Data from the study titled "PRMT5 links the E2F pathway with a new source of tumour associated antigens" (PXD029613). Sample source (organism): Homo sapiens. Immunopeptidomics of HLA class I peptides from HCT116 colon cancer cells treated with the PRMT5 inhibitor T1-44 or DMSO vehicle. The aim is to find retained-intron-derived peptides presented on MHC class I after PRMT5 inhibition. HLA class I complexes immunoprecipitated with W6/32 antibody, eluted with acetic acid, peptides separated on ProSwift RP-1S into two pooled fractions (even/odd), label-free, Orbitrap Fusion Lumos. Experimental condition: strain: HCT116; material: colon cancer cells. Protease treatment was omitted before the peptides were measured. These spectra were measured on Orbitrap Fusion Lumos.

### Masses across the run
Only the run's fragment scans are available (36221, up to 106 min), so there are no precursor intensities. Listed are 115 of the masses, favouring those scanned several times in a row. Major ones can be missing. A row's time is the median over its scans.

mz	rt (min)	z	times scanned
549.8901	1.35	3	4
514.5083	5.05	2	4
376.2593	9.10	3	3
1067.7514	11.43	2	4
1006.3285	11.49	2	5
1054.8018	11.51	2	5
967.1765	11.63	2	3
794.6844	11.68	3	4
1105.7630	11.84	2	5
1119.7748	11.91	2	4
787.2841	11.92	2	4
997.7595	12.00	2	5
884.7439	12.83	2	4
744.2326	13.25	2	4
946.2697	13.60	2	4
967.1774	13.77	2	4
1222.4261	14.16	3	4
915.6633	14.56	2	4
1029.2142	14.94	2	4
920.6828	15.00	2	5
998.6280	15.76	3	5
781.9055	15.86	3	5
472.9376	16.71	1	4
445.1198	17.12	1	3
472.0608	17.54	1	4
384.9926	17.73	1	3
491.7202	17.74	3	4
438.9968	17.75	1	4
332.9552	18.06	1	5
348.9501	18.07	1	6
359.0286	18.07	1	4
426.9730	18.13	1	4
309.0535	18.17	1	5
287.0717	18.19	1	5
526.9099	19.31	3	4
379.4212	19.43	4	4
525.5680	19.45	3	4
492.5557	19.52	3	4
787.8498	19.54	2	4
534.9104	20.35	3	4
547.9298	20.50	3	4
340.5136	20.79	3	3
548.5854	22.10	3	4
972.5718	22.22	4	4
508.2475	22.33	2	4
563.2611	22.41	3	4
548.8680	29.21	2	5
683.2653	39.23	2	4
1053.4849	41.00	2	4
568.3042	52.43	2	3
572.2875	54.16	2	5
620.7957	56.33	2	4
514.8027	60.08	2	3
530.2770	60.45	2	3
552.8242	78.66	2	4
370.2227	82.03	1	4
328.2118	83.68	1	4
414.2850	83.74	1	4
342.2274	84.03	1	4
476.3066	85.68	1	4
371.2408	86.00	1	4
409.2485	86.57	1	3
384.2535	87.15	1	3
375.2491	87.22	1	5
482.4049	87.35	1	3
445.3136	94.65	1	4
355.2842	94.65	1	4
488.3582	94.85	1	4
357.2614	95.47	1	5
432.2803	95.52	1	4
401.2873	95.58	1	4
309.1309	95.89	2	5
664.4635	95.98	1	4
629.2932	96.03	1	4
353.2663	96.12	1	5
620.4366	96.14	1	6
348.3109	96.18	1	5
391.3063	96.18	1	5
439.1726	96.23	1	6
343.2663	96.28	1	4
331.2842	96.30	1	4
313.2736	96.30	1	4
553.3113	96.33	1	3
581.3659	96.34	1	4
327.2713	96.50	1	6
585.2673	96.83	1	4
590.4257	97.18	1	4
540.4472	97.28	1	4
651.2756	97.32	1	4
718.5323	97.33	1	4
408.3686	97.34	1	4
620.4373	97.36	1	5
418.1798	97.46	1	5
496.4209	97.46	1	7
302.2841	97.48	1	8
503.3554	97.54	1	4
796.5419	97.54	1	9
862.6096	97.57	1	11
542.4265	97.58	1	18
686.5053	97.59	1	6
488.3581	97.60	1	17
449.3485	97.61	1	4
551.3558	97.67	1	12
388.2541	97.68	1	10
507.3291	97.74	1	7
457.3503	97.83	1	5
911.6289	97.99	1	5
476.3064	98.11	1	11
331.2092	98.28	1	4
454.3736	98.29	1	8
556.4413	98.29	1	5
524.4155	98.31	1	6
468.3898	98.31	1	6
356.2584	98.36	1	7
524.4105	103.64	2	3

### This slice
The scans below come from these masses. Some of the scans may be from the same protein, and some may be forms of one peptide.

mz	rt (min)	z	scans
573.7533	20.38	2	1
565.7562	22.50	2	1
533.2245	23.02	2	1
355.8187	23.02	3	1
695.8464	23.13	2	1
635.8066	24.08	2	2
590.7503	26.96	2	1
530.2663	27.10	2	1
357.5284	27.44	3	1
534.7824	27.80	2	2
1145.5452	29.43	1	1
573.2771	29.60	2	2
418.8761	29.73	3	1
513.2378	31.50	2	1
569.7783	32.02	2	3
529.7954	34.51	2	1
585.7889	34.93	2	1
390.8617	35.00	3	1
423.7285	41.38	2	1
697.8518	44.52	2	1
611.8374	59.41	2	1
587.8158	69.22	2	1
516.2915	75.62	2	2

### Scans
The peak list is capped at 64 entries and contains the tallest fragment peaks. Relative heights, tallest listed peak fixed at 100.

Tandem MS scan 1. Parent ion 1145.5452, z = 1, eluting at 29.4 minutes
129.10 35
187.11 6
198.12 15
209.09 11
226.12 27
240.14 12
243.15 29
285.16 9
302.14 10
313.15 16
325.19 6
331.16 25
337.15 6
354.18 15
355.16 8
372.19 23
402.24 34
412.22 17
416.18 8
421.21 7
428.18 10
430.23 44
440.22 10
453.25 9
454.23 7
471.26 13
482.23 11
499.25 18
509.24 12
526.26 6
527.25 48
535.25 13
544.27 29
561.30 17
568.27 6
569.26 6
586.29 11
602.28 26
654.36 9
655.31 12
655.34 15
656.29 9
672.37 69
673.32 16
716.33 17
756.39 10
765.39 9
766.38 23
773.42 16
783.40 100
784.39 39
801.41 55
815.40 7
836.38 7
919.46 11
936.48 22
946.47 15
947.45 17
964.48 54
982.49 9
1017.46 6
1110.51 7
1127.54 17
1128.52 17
Annotated peaks: y4 = 602.28 | y5 = 716.33 | y6 = 815.40 | y8 = 1017.46 | b3 = 331.16 | b4 = 430.23 | b5 = 544.27 | b6 = 672.37 | b7 = 801.41 | b8 = 964.48 | b4-H2O = 412.22 | b5-H2O = 526.26 | b5-NH3 = 527.25 | b6-H2O = 654.36 | b6-NH3 = 655.34 | b7-H2O = 783.40 | b7-NH3 = 784.39 | b8-H2O = 946.47 | b8-NH3 = 947.45 | a4 = 402.24 | a7 = 773.42 | a8 = 936.48 | prec-H2O = 1127.54 | prec-NH3 = 1128.52 | internal NK = 243.15 | internal SDV = 302.14 | internal NKE-H2O = 354.18 | internal NKE = 372.19 | internal SDVN = 416.18 | internal KEY = 421.21 | internal VNKE = 471.26 | internal NKEY = 535.25
Top hit: KSDVNKEYY (firm)
From: Pre-mRNA-splicing factor RBM22 (RBM22, Q9NW64)

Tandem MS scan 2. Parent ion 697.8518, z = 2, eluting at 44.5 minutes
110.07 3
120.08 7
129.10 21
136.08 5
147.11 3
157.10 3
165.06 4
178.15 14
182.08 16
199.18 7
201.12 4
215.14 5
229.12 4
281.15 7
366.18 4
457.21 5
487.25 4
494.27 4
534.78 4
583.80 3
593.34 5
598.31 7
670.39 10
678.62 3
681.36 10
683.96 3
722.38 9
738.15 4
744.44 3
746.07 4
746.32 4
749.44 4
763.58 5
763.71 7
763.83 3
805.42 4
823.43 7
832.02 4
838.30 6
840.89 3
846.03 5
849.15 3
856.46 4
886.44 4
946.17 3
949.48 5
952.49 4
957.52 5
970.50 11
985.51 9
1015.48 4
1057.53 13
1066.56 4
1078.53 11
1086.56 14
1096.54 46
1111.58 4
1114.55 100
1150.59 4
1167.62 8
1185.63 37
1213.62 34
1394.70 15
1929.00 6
Annotated peaks: y1 = 182.08 | y2 = 281.15 | y10++ = 583.80 | b2 = 229.12 | b3 = 366.18 | b4 = 494.27 | b5 = 593.34 | b6 = 722.38 | b7 = 823.43 | b8 = 970.50 | b9 = 1057.53 | b10 = 1114.55 | b11 = 1213.62 | b7-H2O = 805.42 | b8-H2O = 952.49 | b10-H2O = 1096.54 | b11-H2O++ = 598.31 | a2 = 201.12 | a10 = 1086.56 | a11 = 1185.63 | prec = 1394.70 | internal GV-CO = 129.10 | internal GV = 157.10 | immonium H = 110.07 | immonium F = 120.08 | immonium Y = 136.08
Top hit: VEHKVETFSGVY (firm)
From: Small ribosomal subunit protein eS7 (RPS7, P62081)

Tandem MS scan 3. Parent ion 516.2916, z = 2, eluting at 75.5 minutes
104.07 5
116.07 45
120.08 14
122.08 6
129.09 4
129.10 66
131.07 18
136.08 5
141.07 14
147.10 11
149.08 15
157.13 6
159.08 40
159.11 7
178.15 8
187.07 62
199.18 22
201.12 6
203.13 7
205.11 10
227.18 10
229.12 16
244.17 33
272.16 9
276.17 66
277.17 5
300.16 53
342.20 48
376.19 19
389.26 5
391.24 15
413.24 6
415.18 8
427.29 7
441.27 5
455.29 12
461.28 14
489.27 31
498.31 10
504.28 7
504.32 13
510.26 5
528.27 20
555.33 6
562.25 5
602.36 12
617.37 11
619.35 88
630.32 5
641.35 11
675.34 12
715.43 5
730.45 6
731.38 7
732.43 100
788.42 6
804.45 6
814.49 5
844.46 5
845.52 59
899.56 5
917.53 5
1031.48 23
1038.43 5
Annotated peaks: y1 = 116.07 | y2 = 244.17 | y3 = 391.24 | y4 = 504.32 | y5 = 619.35 | y6 = 732.43 | y7 = 845.52 | b2 = 187.07 | b3 = 300.16 | b4 = 413.24 | b5 = 528.27 | b6 = 641.35 | b7 = 788.42 | b5-H2O = 510.26 | a2 = 159.08 | a3 = 272.16 | internal II-CO = 199.18 | internal ID-CO = 201.12 | internal II = 227.18 | internal ID = 229.12 | internal FK = 276.17 | internal IID = 342.20 | internal DIF = 376.19 | internal IFK = 389.26 | internal IIDI = 455.29 | internal IDIF = 489.27 | internal DIFK = 504.28 | immonium F = 120.08
Top hit: GEIIDIFKP (firm)
From: Peptidyl-glycine alpha-amidating monooxygenase (PAM, P19021)

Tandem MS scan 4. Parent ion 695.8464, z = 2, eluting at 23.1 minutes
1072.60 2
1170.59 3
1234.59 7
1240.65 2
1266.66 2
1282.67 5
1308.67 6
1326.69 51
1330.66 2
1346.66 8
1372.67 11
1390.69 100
Annotated peaks: y9 = 1072.60 | prec = 1390.69
Top hit: [Acetyl]-M[Oxidation]ETPSQRRATR (tentative)
From: Prelamin-A/C (LMNA, P02545), if the peptide is right

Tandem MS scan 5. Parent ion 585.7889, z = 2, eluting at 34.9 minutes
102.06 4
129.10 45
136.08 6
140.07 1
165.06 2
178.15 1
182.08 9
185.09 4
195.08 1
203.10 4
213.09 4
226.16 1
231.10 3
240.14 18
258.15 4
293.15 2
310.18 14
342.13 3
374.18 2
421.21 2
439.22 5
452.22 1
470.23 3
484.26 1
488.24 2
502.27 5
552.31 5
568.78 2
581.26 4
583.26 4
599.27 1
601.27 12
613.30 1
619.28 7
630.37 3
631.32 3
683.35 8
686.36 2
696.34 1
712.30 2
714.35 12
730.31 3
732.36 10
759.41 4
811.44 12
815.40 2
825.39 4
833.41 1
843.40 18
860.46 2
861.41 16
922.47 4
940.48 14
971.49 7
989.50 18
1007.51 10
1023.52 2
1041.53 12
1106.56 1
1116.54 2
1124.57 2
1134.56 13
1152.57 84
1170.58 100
Annotated peaks: y1 = 182.08 | y2 = 310.18 | y3 = 439.22 | y4 = 552.31 | y5 = 683.35 | y6 = 811.44 | y7 = 940.48 | y8 = 1041.53 | b2 = 231.10 | b4 = 488.24 | b5 = 619.28 | b6 = 732.36 | b7 = 861.41 | b8 = 989.50 | y2-NH3 = 293.15 | y3-H2O = 421.21 | y7-H2O = 922.47 | y8-H2O = 1023.52 | b2-H2O = 213.09 | b3-H2O = 342.13 | b4-H2O = 470.23 | b5-H2O = 601.27 | b6-H2O = 714.35 | b7-H2O = 843.40 | b8-H2O = 971.49 | a1 = 102.06 | a2 = 203.10 | a7 = 833.41 | prec = 1170.58 | internal MIE = 374.18 | internal EKMI = 502.27 | immonium Y = 136.08
Top hit: ETEKMIEKY (firm)
From: Spectrin beta chain, non-erythrocytic 1 (SPTBN1, Q01082) (or a close relative)

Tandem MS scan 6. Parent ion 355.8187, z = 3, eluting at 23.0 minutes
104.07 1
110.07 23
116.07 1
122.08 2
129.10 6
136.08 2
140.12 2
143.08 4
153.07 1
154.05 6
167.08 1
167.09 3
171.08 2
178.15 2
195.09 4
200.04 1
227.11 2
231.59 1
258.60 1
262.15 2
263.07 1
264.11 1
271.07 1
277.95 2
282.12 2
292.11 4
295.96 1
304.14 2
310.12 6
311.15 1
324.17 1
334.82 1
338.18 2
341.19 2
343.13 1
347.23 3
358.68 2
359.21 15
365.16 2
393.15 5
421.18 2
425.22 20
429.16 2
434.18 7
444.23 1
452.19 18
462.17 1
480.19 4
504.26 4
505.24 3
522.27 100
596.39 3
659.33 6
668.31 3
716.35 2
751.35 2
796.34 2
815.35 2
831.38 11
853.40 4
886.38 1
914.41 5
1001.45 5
Annotated peaks: y2 = 338.18 | y3 = 425.22 | y4 = 522.27 | y5 = 659.33 | y6 = 716.35 | y6++ = 358.68 | y7 = 831.38 | y4-H2O = 504.26 | y4-NH3 = 505.24 | y8-CH4SO = 914.41 | b2-CH4SO = 171.08 | b4-CH4SO = 343.13 | b5-CH4SO = 480.19 | b8-NH3++ = 434.18 | internal GH-CO = 167.09 | internal GH = 195.09 | internal M[Oxidation]D = 263.07 | internal DGH = 310.12 | internal PSR = 341.19 | immonium H = 110.07 | immonium Y = 136.08
Top hit: SM[Oxidation]DGHPSRY (firm)
From: Protein argonaute-4 (AGO4, Q9HCK5)

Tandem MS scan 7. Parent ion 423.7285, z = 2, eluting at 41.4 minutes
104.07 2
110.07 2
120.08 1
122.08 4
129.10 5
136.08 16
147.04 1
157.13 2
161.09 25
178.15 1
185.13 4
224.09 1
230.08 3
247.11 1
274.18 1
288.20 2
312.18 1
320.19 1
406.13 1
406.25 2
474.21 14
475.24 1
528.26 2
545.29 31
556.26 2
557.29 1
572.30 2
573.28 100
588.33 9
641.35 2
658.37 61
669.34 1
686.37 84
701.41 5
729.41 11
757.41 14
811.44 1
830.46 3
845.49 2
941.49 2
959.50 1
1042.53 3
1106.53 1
Annotated peaks: y2 = 161.09 | y3 = 274.18 | b4 = 474.21 | b5 = 573.28 | b6 = 686.37 | b7 = 757.41 | b5-NH3 = 556.26 | b6-NH3 = 669.34 | a5 = 545.29 | a6 = 658.37 | a7 = 729.41 | internal IA-CO = 157.13 | internal IA = 185.13
Top hit: REMGVIAA (firm)
From: Cold shock domain-containing protein E1 (CSDE1, O75534)

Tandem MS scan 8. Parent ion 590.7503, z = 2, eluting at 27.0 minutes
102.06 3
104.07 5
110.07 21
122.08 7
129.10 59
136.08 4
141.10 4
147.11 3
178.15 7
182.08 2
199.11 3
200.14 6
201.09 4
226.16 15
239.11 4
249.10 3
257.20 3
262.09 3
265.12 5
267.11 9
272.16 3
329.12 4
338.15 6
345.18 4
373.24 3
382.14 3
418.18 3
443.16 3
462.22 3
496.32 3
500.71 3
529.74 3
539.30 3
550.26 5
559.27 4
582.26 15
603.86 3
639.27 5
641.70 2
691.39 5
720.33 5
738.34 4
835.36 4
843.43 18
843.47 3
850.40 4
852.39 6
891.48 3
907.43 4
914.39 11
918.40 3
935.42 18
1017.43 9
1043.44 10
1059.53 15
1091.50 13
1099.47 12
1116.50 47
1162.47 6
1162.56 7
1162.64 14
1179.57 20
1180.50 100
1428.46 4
Annotated peaks: y1 = 182.08 | y2 = 329.12 | y3 = 443.16 | y7 = 914.39 | y8 = 1043.44 | b2 = 267.11 | b3 = 382.14 | b5 = 639.27 | b6 = 738.34 | b7 = 852.39 | y2-CH4SO = 265.12 | y7-CH4SO = 850.40 | b2-H2O = 249.10 | b6-H2O = 720.33 | b7-NH3 = 835.36 | b7-NH3++ = 418.18 | b8-CH4SO = 935.42 | a2 = 239.11 | prec = 1180.50 | immonium E = 102.06 | immonium H = 110.07 | immonium Y = 136.08
Top hit: HEDEKVNM[Oxidation]Y (firm)
From: E3 ubiquitin-protein ligase Midline-1 (MID1, O15344)

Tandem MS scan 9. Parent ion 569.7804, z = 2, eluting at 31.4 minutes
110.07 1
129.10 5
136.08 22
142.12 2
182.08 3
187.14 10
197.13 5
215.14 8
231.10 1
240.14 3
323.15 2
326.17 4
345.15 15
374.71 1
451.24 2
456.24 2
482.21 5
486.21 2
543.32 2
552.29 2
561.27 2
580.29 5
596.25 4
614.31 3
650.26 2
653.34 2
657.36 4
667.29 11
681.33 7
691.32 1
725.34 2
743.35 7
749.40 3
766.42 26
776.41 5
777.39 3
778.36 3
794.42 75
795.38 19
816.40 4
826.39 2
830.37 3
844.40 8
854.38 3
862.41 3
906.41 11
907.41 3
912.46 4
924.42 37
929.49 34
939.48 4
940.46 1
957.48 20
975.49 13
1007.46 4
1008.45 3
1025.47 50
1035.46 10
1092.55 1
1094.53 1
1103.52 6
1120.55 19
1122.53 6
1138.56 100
Annotated peaks: y1 = 182.08 | y2 = 345.15 | y3 = 482.21 | y4 = 596.25 | y5 = 667.29 | y6 = 795.38 | y7 = 924.42 | y8 = 1025.47 | b2 = 215.14 | b5 = 543.32 | b6 = 657.36 | b7 = 794.42 | b8 = 957.48 | y5-NH3 = 650.26 | y6-NH3 = 778.36 | y7-H2O = 906.41 | y7-NH3 = 907.41 | y8-H2O = 1007.46 | y8-NH3 = 1008.45 | b2-H2O = 197.13 | b3-H2O = 326.17 | b7-H2O = 776.41 | b7-NH3 = 777.39 | b8-H2O = 939.48 | b8-NH3 = 940.46 | a2 = 187.14 | a7 = 766.42 | a8 = 929.49 | prec-NH3++ = 561.27 | prec = 1138.56 | internal TE = 231.10 | internal ANH = 323.15 | internal KANH = 451.24 | internal ANHY = 486.21 | immonium H = 110.07 | immonium Y = 136.08
Top hit: LTEKANHYY (firm)
From: Integrator complex subunit 11 (INTS11, Q5TA45)

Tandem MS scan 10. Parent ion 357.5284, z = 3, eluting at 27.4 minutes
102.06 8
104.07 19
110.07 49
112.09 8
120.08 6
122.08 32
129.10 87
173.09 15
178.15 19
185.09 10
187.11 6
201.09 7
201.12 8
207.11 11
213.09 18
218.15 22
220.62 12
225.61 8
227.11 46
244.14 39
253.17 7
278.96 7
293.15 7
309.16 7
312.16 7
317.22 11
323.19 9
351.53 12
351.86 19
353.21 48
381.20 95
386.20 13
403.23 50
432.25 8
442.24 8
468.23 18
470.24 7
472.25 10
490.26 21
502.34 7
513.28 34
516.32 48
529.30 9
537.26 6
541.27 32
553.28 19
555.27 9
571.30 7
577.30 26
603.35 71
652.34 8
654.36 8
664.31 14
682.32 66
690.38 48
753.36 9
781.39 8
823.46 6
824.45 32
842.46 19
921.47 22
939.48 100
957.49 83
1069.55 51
Annotated peaks: y3 = 403.23 | y4 = 516.32 | y5 = 603.35 | y6 = 690.38 | b2 = 244.14 | b3 = 381.20 | b4 = 468.23 | b5 = 555.27 | b7 = 824.45 | b8 = 939.48 | b8++ = 470.24 | y3-NH3 = 386.20 | b2-NH3 = 227.11 | b4-H2O++ = 225.61 | b5-H2O = 537.26 | b8-H2O = 921.47 | a3 = 353.21 | prec-H2O+++ = 351.53 | internal SI = 201.12 | internal SIRD = 472.25 | immonium H = 110.07 | immonium R-NH3 = 112.09
Top hit: SRHSSIRDL (firm)
From: Frizzled-3 (FZD3, Q9NPG1)

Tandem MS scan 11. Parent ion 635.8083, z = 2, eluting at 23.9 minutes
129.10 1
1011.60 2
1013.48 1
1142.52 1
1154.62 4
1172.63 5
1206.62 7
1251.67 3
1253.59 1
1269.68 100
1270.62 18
Annotated peaks: y8 = 1013.48 | y9 = 1142.52 | prec = 1270.62
Top hit: KEEDFKRM[Oxidation]TA (tentative)
From: Carnitine O-palmitoyltransferase 1, liver isoform (CPT1A, P50416), if the peptide is right

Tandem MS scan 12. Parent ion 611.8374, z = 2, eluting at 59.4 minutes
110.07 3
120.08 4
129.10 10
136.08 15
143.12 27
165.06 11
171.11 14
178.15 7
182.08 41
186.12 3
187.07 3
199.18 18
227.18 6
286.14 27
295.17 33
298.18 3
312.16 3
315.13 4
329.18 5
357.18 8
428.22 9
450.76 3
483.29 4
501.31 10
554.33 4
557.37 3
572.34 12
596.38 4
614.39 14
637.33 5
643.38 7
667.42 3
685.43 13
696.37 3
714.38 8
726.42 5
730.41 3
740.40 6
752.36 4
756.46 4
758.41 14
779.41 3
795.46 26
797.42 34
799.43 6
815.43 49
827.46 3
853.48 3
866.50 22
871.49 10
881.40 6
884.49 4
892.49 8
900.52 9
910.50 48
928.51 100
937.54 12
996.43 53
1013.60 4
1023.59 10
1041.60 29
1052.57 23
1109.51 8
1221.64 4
Annotated peaks: y1 = 182.08 | y2 = 295.17 | y7 = 795.46 | y8 = 866.50 | y9 = 937.54 | y10 = 1052.57 | b2 = 171.11 | b3 = 286.14 | b4 = 357.18 | b5 = 428.22 | b8 = 714.38 | b9 = 815.43 | b10 = 928.51 | b11 = 1041.60 | b8-H2O = 696.37 | b9-H2O = 797.42 | b10-H2O = 910.50 | b11-H2O = 1023.59 | a2 = 143.12 | a4 = 329.18 | a10 = 900.52 | a11 = 1013.60 | internal GK = 186.12 | internal DA = 187.07 | internal IL-CO = 199.18 | internal IL = 227.18 | internal DAAG = 315.13 | immonium Y = 136.08
Top hit: GLDAAGKTTILY (firm)
From: ADP-ribosylation factor 5 (ARF5, P84085) (or a close relative)

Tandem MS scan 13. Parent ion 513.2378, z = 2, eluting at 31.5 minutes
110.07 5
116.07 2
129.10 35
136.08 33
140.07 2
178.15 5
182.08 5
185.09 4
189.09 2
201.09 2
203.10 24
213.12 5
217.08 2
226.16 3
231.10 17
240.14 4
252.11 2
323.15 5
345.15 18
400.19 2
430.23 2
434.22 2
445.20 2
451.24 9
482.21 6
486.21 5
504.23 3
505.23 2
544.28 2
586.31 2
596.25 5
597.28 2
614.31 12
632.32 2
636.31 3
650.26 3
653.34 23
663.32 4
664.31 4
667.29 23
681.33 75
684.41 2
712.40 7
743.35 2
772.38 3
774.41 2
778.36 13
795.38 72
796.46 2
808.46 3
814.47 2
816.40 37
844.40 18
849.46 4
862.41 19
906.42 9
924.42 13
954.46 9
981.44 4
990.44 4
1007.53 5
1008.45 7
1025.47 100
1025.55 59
Relative to scan 9, the neutral mass is about 113.09 Da lighter. Shared peaks include that scan's y1, y2, y3, y4, y5, y6 and y7. Shifted by that mass: scan 9's b5 to 430.23 (b4 here), b6 to 544.28 (b5 here), b7 to 681.33 (b6 here), b8 to 844.40 (b7 here).
Annotated peaks: y1 = 182.08 | y2 = 345.15 | y3 = 482.21 | y4 = 596.25 | y5 = 667.29 | y6 = 795.38 | y7 = 924.42 | b2 = 231.10 | b4 = 430.23 | b5 = 544.28 | b6 = 681.33 | b7 = 844.40 | y5-NH3 = 650.26 | y6-NH3 = 778.36 | y7-H2O = 906.42 | b6-H2O = 663.32 | b6-NH3 = 664.31 | a2 = 203.10 | a6 = 653.34 | a7 = 816.40 | prec-H2O++ = 504.23 | prec = 1025.47 | internal NH = 252.11 | internal ANH = 323.15 | internal KANH = 451.24 | internal ANHY = 486.21 | immonium H = 110.07 | immonium Y = 136.08
Top hit: TEKANHYY (firm)
From: Integrator complex subunit 11 (INTS11, Q5TA45)

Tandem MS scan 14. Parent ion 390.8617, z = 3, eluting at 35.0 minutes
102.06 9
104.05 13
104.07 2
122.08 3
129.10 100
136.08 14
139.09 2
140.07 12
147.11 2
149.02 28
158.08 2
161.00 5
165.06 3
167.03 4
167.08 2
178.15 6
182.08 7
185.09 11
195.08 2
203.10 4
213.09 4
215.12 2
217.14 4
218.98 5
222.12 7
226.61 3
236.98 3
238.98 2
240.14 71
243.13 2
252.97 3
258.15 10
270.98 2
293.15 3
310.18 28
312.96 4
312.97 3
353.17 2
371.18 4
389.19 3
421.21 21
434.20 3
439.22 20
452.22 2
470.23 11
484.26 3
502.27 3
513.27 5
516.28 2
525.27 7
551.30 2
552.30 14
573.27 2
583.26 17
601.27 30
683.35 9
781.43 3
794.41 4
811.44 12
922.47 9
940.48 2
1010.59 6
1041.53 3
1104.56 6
Same neutral mass as scan 5, in a different charge state and at about the same time. Recurring here: that scan's y1, y2, y3, y4, y5, y6, y7 and y8.
Annotated peaks: y1 = 182.08 | y2 = 310.18 | y3 = 439.22 | y4 = 552.30 | y5 = 683.35 | y6 = 811.44 | y7 = 940.48 | y8 = 1041.53 | y2-NH3 = 293.15 | y3-H2O = 421.21 | y6-NH3 = 794.41 | y7-H2O = 922.47 | b2-H2O = 213.09 | b4-H2O = 470.23 | b5-H2O = 601.27 | a1 = 102.06 | a2 = 203.10 | internal EKM-H2O = 371.18 | internal EKM = 389.19 | internal EKMI = 502.27 | immonium M = 104.05 | immonium Y = 136.08
Top hit: ETEKMIEKY (firm)
From: Spectrin beta chain, non-erythrocytic 1 (SPTBN1, Q01082) (or a close relative)

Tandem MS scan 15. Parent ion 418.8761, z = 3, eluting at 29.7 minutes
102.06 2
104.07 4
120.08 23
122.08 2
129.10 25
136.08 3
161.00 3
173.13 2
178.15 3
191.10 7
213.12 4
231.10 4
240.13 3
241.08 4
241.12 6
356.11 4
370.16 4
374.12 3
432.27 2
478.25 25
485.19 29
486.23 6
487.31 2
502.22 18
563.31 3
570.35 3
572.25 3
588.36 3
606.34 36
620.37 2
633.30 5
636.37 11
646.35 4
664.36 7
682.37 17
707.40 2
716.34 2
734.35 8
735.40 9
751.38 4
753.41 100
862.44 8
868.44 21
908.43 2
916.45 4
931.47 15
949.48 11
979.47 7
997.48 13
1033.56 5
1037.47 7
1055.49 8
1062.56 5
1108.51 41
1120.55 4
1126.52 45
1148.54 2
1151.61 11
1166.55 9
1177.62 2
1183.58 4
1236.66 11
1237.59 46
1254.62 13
Annotated peaks: y2 = 191.10 | y4 = 478.25 | y5 = 606.34 | y6 = 753.41 | y7 = 868.44 | y8 = 997.48 | y9 = 1126.52 | b4 = 502.22 | y6-H2O = 735.40 | y8-H2O = 979.47 | y9-H2O = 1108.51 | b2-H2O = 240.13 | b2-NH3 = 241.12 | b3-NH3 = 370.16 | b4-NH3 = 485.19 | b7-NH3 = 916.45 | b9-NH3 = 1148.54 | prec = 1254.62 | internal EED-H2O = 356.11 | internal EED = 374.12 | internal FKR = 432.27 | internal FKRM = 563.31 | immonium E = 102.06 | immonium F = 120.08
Top hit: KEEDFKRMTA (firm)
From: Carnitine O-palmitoyltransferase 1, liver isoform (CPT1A, P50416)

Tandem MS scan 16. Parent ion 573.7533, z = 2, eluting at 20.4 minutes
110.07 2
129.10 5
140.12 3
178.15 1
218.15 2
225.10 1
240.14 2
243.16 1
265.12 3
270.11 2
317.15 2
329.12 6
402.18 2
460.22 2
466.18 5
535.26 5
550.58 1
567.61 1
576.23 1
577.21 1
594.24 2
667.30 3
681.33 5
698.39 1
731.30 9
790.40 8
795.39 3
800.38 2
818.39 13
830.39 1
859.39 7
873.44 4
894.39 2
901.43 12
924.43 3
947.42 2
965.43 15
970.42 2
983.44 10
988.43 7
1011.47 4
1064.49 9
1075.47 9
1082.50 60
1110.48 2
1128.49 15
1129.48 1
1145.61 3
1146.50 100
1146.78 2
Annotated peaks: y2 = 329.12 | y3 = 466.18 | y4 = 594.24 | y5 = 731.30 | y6 = 859.39 | y7 = 988.43 | y8 = 1075.47 | b6 = 681.33 | b7 = 818.39 | b8 = 965.43 | y2-CH4SO = 265.12 | y3-CH4SO = 402.18 | y4-H2O = 576.23 | y4-NH3 = 577.21 | y5-CH4SO = 667.30 | y6-CH4SO = 795.39 | y7-CH4SO = 924.43 | y7-H2O = 970.42 | y8-CH4SO = 1011.47 | b3-H2O = 270.11 | b5-H2O = 535.26 | b7-H2O = 800.38 | b8-CH4SO = 901.43 | b8-H2O = 947.42 | a7 = 790.40 | prec = 1146.50 | immonium H = 110.07
Top hit: ASEKHQHM[Oxidation]Y (firm)
From: Carnitine O-palmitoyltransferase 1, liver isoform (CPT1A, P50416)

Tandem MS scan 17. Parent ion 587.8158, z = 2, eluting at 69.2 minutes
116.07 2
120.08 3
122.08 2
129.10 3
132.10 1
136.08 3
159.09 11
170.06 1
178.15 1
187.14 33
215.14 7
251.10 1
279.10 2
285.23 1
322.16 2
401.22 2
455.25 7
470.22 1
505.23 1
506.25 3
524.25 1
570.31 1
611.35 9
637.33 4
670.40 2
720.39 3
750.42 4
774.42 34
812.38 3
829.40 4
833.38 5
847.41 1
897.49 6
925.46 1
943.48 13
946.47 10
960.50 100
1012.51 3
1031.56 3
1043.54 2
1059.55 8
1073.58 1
Annotated peaks: y1 = 132.10 | y4 = 455.25 | y5 = 611.35 | y6 = 774.42 | y7 = 960.50 | y8 = 1073.58 | b2 = 215.14 | b3 = 401.22 | b5 = 720.39 | b8 = 1043.54 | y7-NH3 = 943.48 | a2 = 187.14 | internal WYR = 506.25 | immonium Y = 136.08 | immonium W = 159.09
Top hit: TLWYRPPEL (firm)
From: Cyclin-dependent kinase 9 (CDK9, P50750) (or a close relative)

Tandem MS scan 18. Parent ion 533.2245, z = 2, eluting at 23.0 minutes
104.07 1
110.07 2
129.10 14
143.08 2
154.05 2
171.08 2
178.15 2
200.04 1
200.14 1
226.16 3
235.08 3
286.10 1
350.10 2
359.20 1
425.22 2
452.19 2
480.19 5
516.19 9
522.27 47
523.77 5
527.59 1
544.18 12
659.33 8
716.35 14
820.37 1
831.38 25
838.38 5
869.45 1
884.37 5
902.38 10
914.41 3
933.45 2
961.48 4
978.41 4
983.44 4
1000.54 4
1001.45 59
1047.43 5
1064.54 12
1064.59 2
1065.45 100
Same neutral mass as scan 6, at another charge and at about the same time. Shared peaks include scan 6's y3, y4, y5, y6 and y7.
Annotated peaks: y3 = 425.22 | y4 = 522.27 | y5 = 659.33 | y6 = 716.35 | y7 = 831.38 | y8 = 978.41 | b2 = 235.08 | b3 = 350.10 | b5 = 544.18 | b8 = 884.37 | y8-CH4SO = 914.41 | b2-CH4SO = 171.08 | b3-CH4SO = 286.10 | b5-CH4SO = 480.19 | b8-CH4SO = 820.37 | a5 = 516.19 | prec = 1065.45 | immonium H = 110.07
Top hit: SM[Oxidation]DGHPSRY (firm)
From: Protein argonaute-4 (AGO4, Q9HCK5)

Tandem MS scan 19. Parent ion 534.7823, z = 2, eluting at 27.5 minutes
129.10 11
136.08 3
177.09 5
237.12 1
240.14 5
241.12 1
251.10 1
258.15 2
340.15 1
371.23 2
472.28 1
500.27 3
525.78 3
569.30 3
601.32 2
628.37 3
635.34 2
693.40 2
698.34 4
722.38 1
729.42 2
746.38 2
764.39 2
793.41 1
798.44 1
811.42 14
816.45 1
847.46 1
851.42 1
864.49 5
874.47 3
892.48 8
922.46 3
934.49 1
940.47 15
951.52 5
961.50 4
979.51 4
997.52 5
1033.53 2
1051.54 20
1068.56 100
Annotated peaks: y2 = 177.09 | y3 = 340.15 | y5 = 569.30 | y6 = 698.34 | y7 = 811.42 | y8 = 940.47 | b2 = 258.15 | b3 = 371.23 | b4 = 500.27 | b5 = 628.37 | b6 = 729.42 | b7 = 892.48 | b8 = 979.51 | y7-H2O = 793.41 | y8-H2O = 922.46 | b2-H2O = 240.14 | b2-NH3 = 241.12 | b7-H2O = 874.47 | b8-H2O = 961.50 | a4 = 472.28 | a7 = 864.49 | a8 = 951.52 | prec-H2O++ = 525.78 | prec = 1068.56 | immonium Y = 136.08
Top hit: KELEKTYSA (firm)
From: Prelamin-A/C (LMNA, P02545)

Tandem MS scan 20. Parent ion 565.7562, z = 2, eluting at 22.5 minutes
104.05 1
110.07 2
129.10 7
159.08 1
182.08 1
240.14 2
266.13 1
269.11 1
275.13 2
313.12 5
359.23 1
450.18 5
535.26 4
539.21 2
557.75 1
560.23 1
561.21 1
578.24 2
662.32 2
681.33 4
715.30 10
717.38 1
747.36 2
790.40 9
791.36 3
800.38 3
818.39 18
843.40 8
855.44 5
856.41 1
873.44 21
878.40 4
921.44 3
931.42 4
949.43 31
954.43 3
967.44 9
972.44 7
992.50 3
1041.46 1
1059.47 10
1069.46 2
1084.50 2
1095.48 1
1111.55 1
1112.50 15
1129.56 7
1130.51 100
Relative to scan 16, the neutral mass is about 15.99 Da lighter. Recurring here: scan 16's b6 and b7. Moved by the same mass: that scan's b8 to 949.43, y2 to 313.12, y3 to 450.18, y4 to 578.24, y5 to 715.30.
Annotated peaks: y1 = 182.08 | y2 = 313.12 | y3 = 450.18 | y4 = 578.24 | y5 = 715.30 | y6 = 843.40 | y7 = 972.44 | y8 = 1059.47 | b2 = 159.08 | b6 = 681.33 | b7 = 818.39 | b8 = 949.43 | y4-H2O = 560.23 | y4-NH3 = 561.21 | y7-H2O = 954.43 | y8-H2O = 1041.46 | b5-H2O = 535.26 | b7-H2O = 800.38 | b8-H2O = 931.42 | a7 = 790.40 | a8 = 921.44 | prec = 1130.51 | immonium M = 104.05 | immonium H = 110.07
Top hit: ASEKHQHMY (firm)
From: Carnitine O-palmitoyltransferase 1, liver isoform (CPT1A, P50416)

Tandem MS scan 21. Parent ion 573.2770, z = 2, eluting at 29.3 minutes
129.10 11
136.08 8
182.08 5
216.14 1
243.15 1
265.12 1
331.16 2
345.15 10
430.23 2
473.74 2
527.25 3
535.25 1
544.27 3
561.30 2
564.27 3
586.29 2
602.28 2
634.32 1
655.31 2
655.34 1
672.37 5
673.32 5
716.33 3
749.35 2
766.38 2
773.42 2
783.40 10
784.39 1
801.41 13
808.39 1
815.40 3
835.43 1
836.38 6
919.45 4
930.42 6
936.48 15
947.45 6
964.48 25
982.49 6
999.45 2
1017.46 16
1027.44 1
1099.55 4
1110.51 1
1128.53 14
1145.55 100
The same neutral mass as scan 1, in a different charge state and at about the same time. Recurring here: scan 1's b5, b6, b7, b8, y4, y5, y6 and y8.
Annotated peaks: y1 = 182.08 | y2 = 345.15 | y4 = 602.28 | y5 = 716.33 | y6 = 815.40 | y7 = 930.42 | y8 = 1017.46 | b2 = 216.14 | b3 = 331.16 | b4 = 430.23 | b5 = 544.27 | b6 = 672.37 | b7 = 801.41 | b8 = 964.48 | y8-H2O = 999.45 | b5-NH3 = 527.25 | b6-NH3 = 655.34 | b7-H2O = 783.40 | b7-NH3 = 784.39 | b8-NH3 = 947.45 | b8-H2O++ = 473.74 | a7 = 773.42 | a8 = 936.48 | prec-H2O++ = 564.27 | prec = 1145.55 | internal NK = 243.15 | internal NKEY = 535.25 | immonium Y = 136.08
Top hit: KSDVNKEYY (firm)
From: Pre-mRNA-splicing factor RBM22 (RBM22, Q9NW64)

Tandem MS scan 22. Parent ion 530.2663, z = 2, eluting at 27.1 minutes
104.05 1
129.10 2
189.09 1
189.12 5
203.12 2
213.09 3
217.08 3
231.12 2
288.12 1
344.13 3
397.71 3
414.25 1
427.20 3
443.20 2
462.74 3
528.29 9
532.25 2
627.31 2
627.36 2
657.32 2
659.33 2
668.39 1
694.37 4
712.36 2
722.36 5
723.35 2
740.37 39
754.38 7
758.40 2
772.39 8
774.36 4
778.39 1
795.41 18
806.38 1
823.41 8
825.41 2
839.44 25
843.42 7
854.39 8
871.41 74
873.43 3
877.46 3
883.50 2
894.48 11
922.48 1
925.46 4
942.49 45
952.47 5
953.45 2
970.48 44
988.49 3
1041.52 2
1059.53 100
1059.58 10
Annotated peaks: y2 = 189.12 | y5 = 532.25 | b3 = 414.25 | b4 = 528.29 | b6 = 740.37 | b7 = 871.41 | b8 = 970.48 | b6-H2O = 722.36 | b6-NH3 = 723.35 | b7-NH3 = 854.39 | b7-H2O++ = 427.20 | b8-H2O = 952.47 | b8-NH3 = 953.45 | a7 = 843.42 | a8 = 942.49 | prec = 1059.53 | internal PDM = 344.13 | internal PDMV = 443.20 | immonium M = 104.05
Top hit: REKNPDMVA (firm)
From: Eukaryotic translation initiation factor 2 subunit 2 (EIF2S2, P20042)

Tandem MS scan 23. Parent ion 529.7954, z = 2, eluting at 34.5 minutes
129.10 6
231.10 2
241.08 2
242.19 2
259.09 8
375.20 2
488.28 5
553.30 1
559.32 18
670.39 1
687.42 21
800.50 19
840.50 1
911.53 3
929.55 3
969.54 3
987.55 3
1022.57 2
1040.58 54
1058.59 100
Annotated peaks: y3 = 375.20 | y4 = 488.28 | y5 = 559.32 | y6 = 687.42 | y7 = 800.50 | y8 = 929.55 | b2 = 259.09 | b7 = 840.50 | b8 = 969.54 | y6-NH3 = 670.39 | y8-H2O = 911.53 | b2-H2O = 241.08 | b5-H2O = 553.30 | a2 = 231.10 | prec = 1058.59
Top hit: EEIKALREA (firm)
From: Spectrin alpha chain, non-erythrocytic 1 (SPTAN1, Q13813)

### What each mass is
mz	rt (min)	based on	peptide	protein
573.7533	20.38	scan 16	ASEKHQHM[Oxidation]Y	CPT1A
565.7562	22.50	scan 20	ASEKHQHMY	CPT1A
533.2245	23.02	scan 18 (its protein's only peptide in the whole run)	SM[Oxidation]DGHPSRY	AGO4 (rests on one peptide)
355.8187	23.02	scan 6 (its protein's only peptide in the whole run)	SM[Oxidation]DGHPSRY	AGO4 (rests on one peptide)
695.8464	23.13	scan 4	[Acetyl]-M[Oxidation]ETPSQRRATR (uncertain)	LMNA, if the peptide is right
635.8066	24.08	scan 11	KEEDFKRM[Oxidation]TA (uncertain)	CPT1A, if the peptide is right
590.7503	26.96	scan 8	HEDEKVNM[Oxidation]Y	MID1
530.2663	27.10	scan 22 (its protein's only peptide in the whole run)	REKNPDMVA	EIF2S2 (rests on one peptide)
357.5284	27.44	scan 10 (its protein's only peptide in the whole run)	SRHSSIRDL	FZD3 (rests on one peptide)
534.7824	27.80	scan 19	KELEKTYSA	LMNA
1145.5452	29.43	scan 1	KSDVNKEYY	RBM22
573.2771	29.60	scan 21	KSDVNKEYY	RBM22
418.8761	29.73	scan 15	KEEDFKRMTA	CPT1A
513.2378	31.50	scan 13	TEKANHYY	INTS11
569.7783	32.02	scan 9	LTEKANHYY	INTS11
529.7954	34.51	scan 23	EEIKALREA	SPTAN1
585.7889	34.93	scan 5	ETEKMIEKY	SPTBN1 (or a close relative)
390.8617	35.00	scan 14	ETEKMIEKY	SPTBN1 (or a close relative)
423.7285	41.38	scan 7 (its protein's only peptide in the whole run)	REMGVIAA	CSDE1 (rests on one peptide)
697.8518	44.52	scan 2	VEHKVETFSGVY	RPS7
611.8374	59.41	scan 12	GLDAAGKTTILY	ARF5 (or a close relative)
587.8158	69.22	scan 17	TLWYRPPEL	CDK9 (or a close relative)
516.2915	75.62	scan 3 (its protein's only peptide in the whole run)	GEIIDIFKP	PAM (rests on one peptide)

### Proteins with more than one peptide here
- Scans 9 and 13: 2 peptides of Integrator complex subunit 11 (INTS11, Q5TA45). These scans cover residues 271-279 of its 600 residues.
- Scans 15, 16 and 20: 2 peptides of Carnitine O-palmitoyltransferase 1, liver isoform (CPT1A, P50416). These scans cover residues 195-204 and 636-644 of its 773 residues. Scan 11 may belong here too.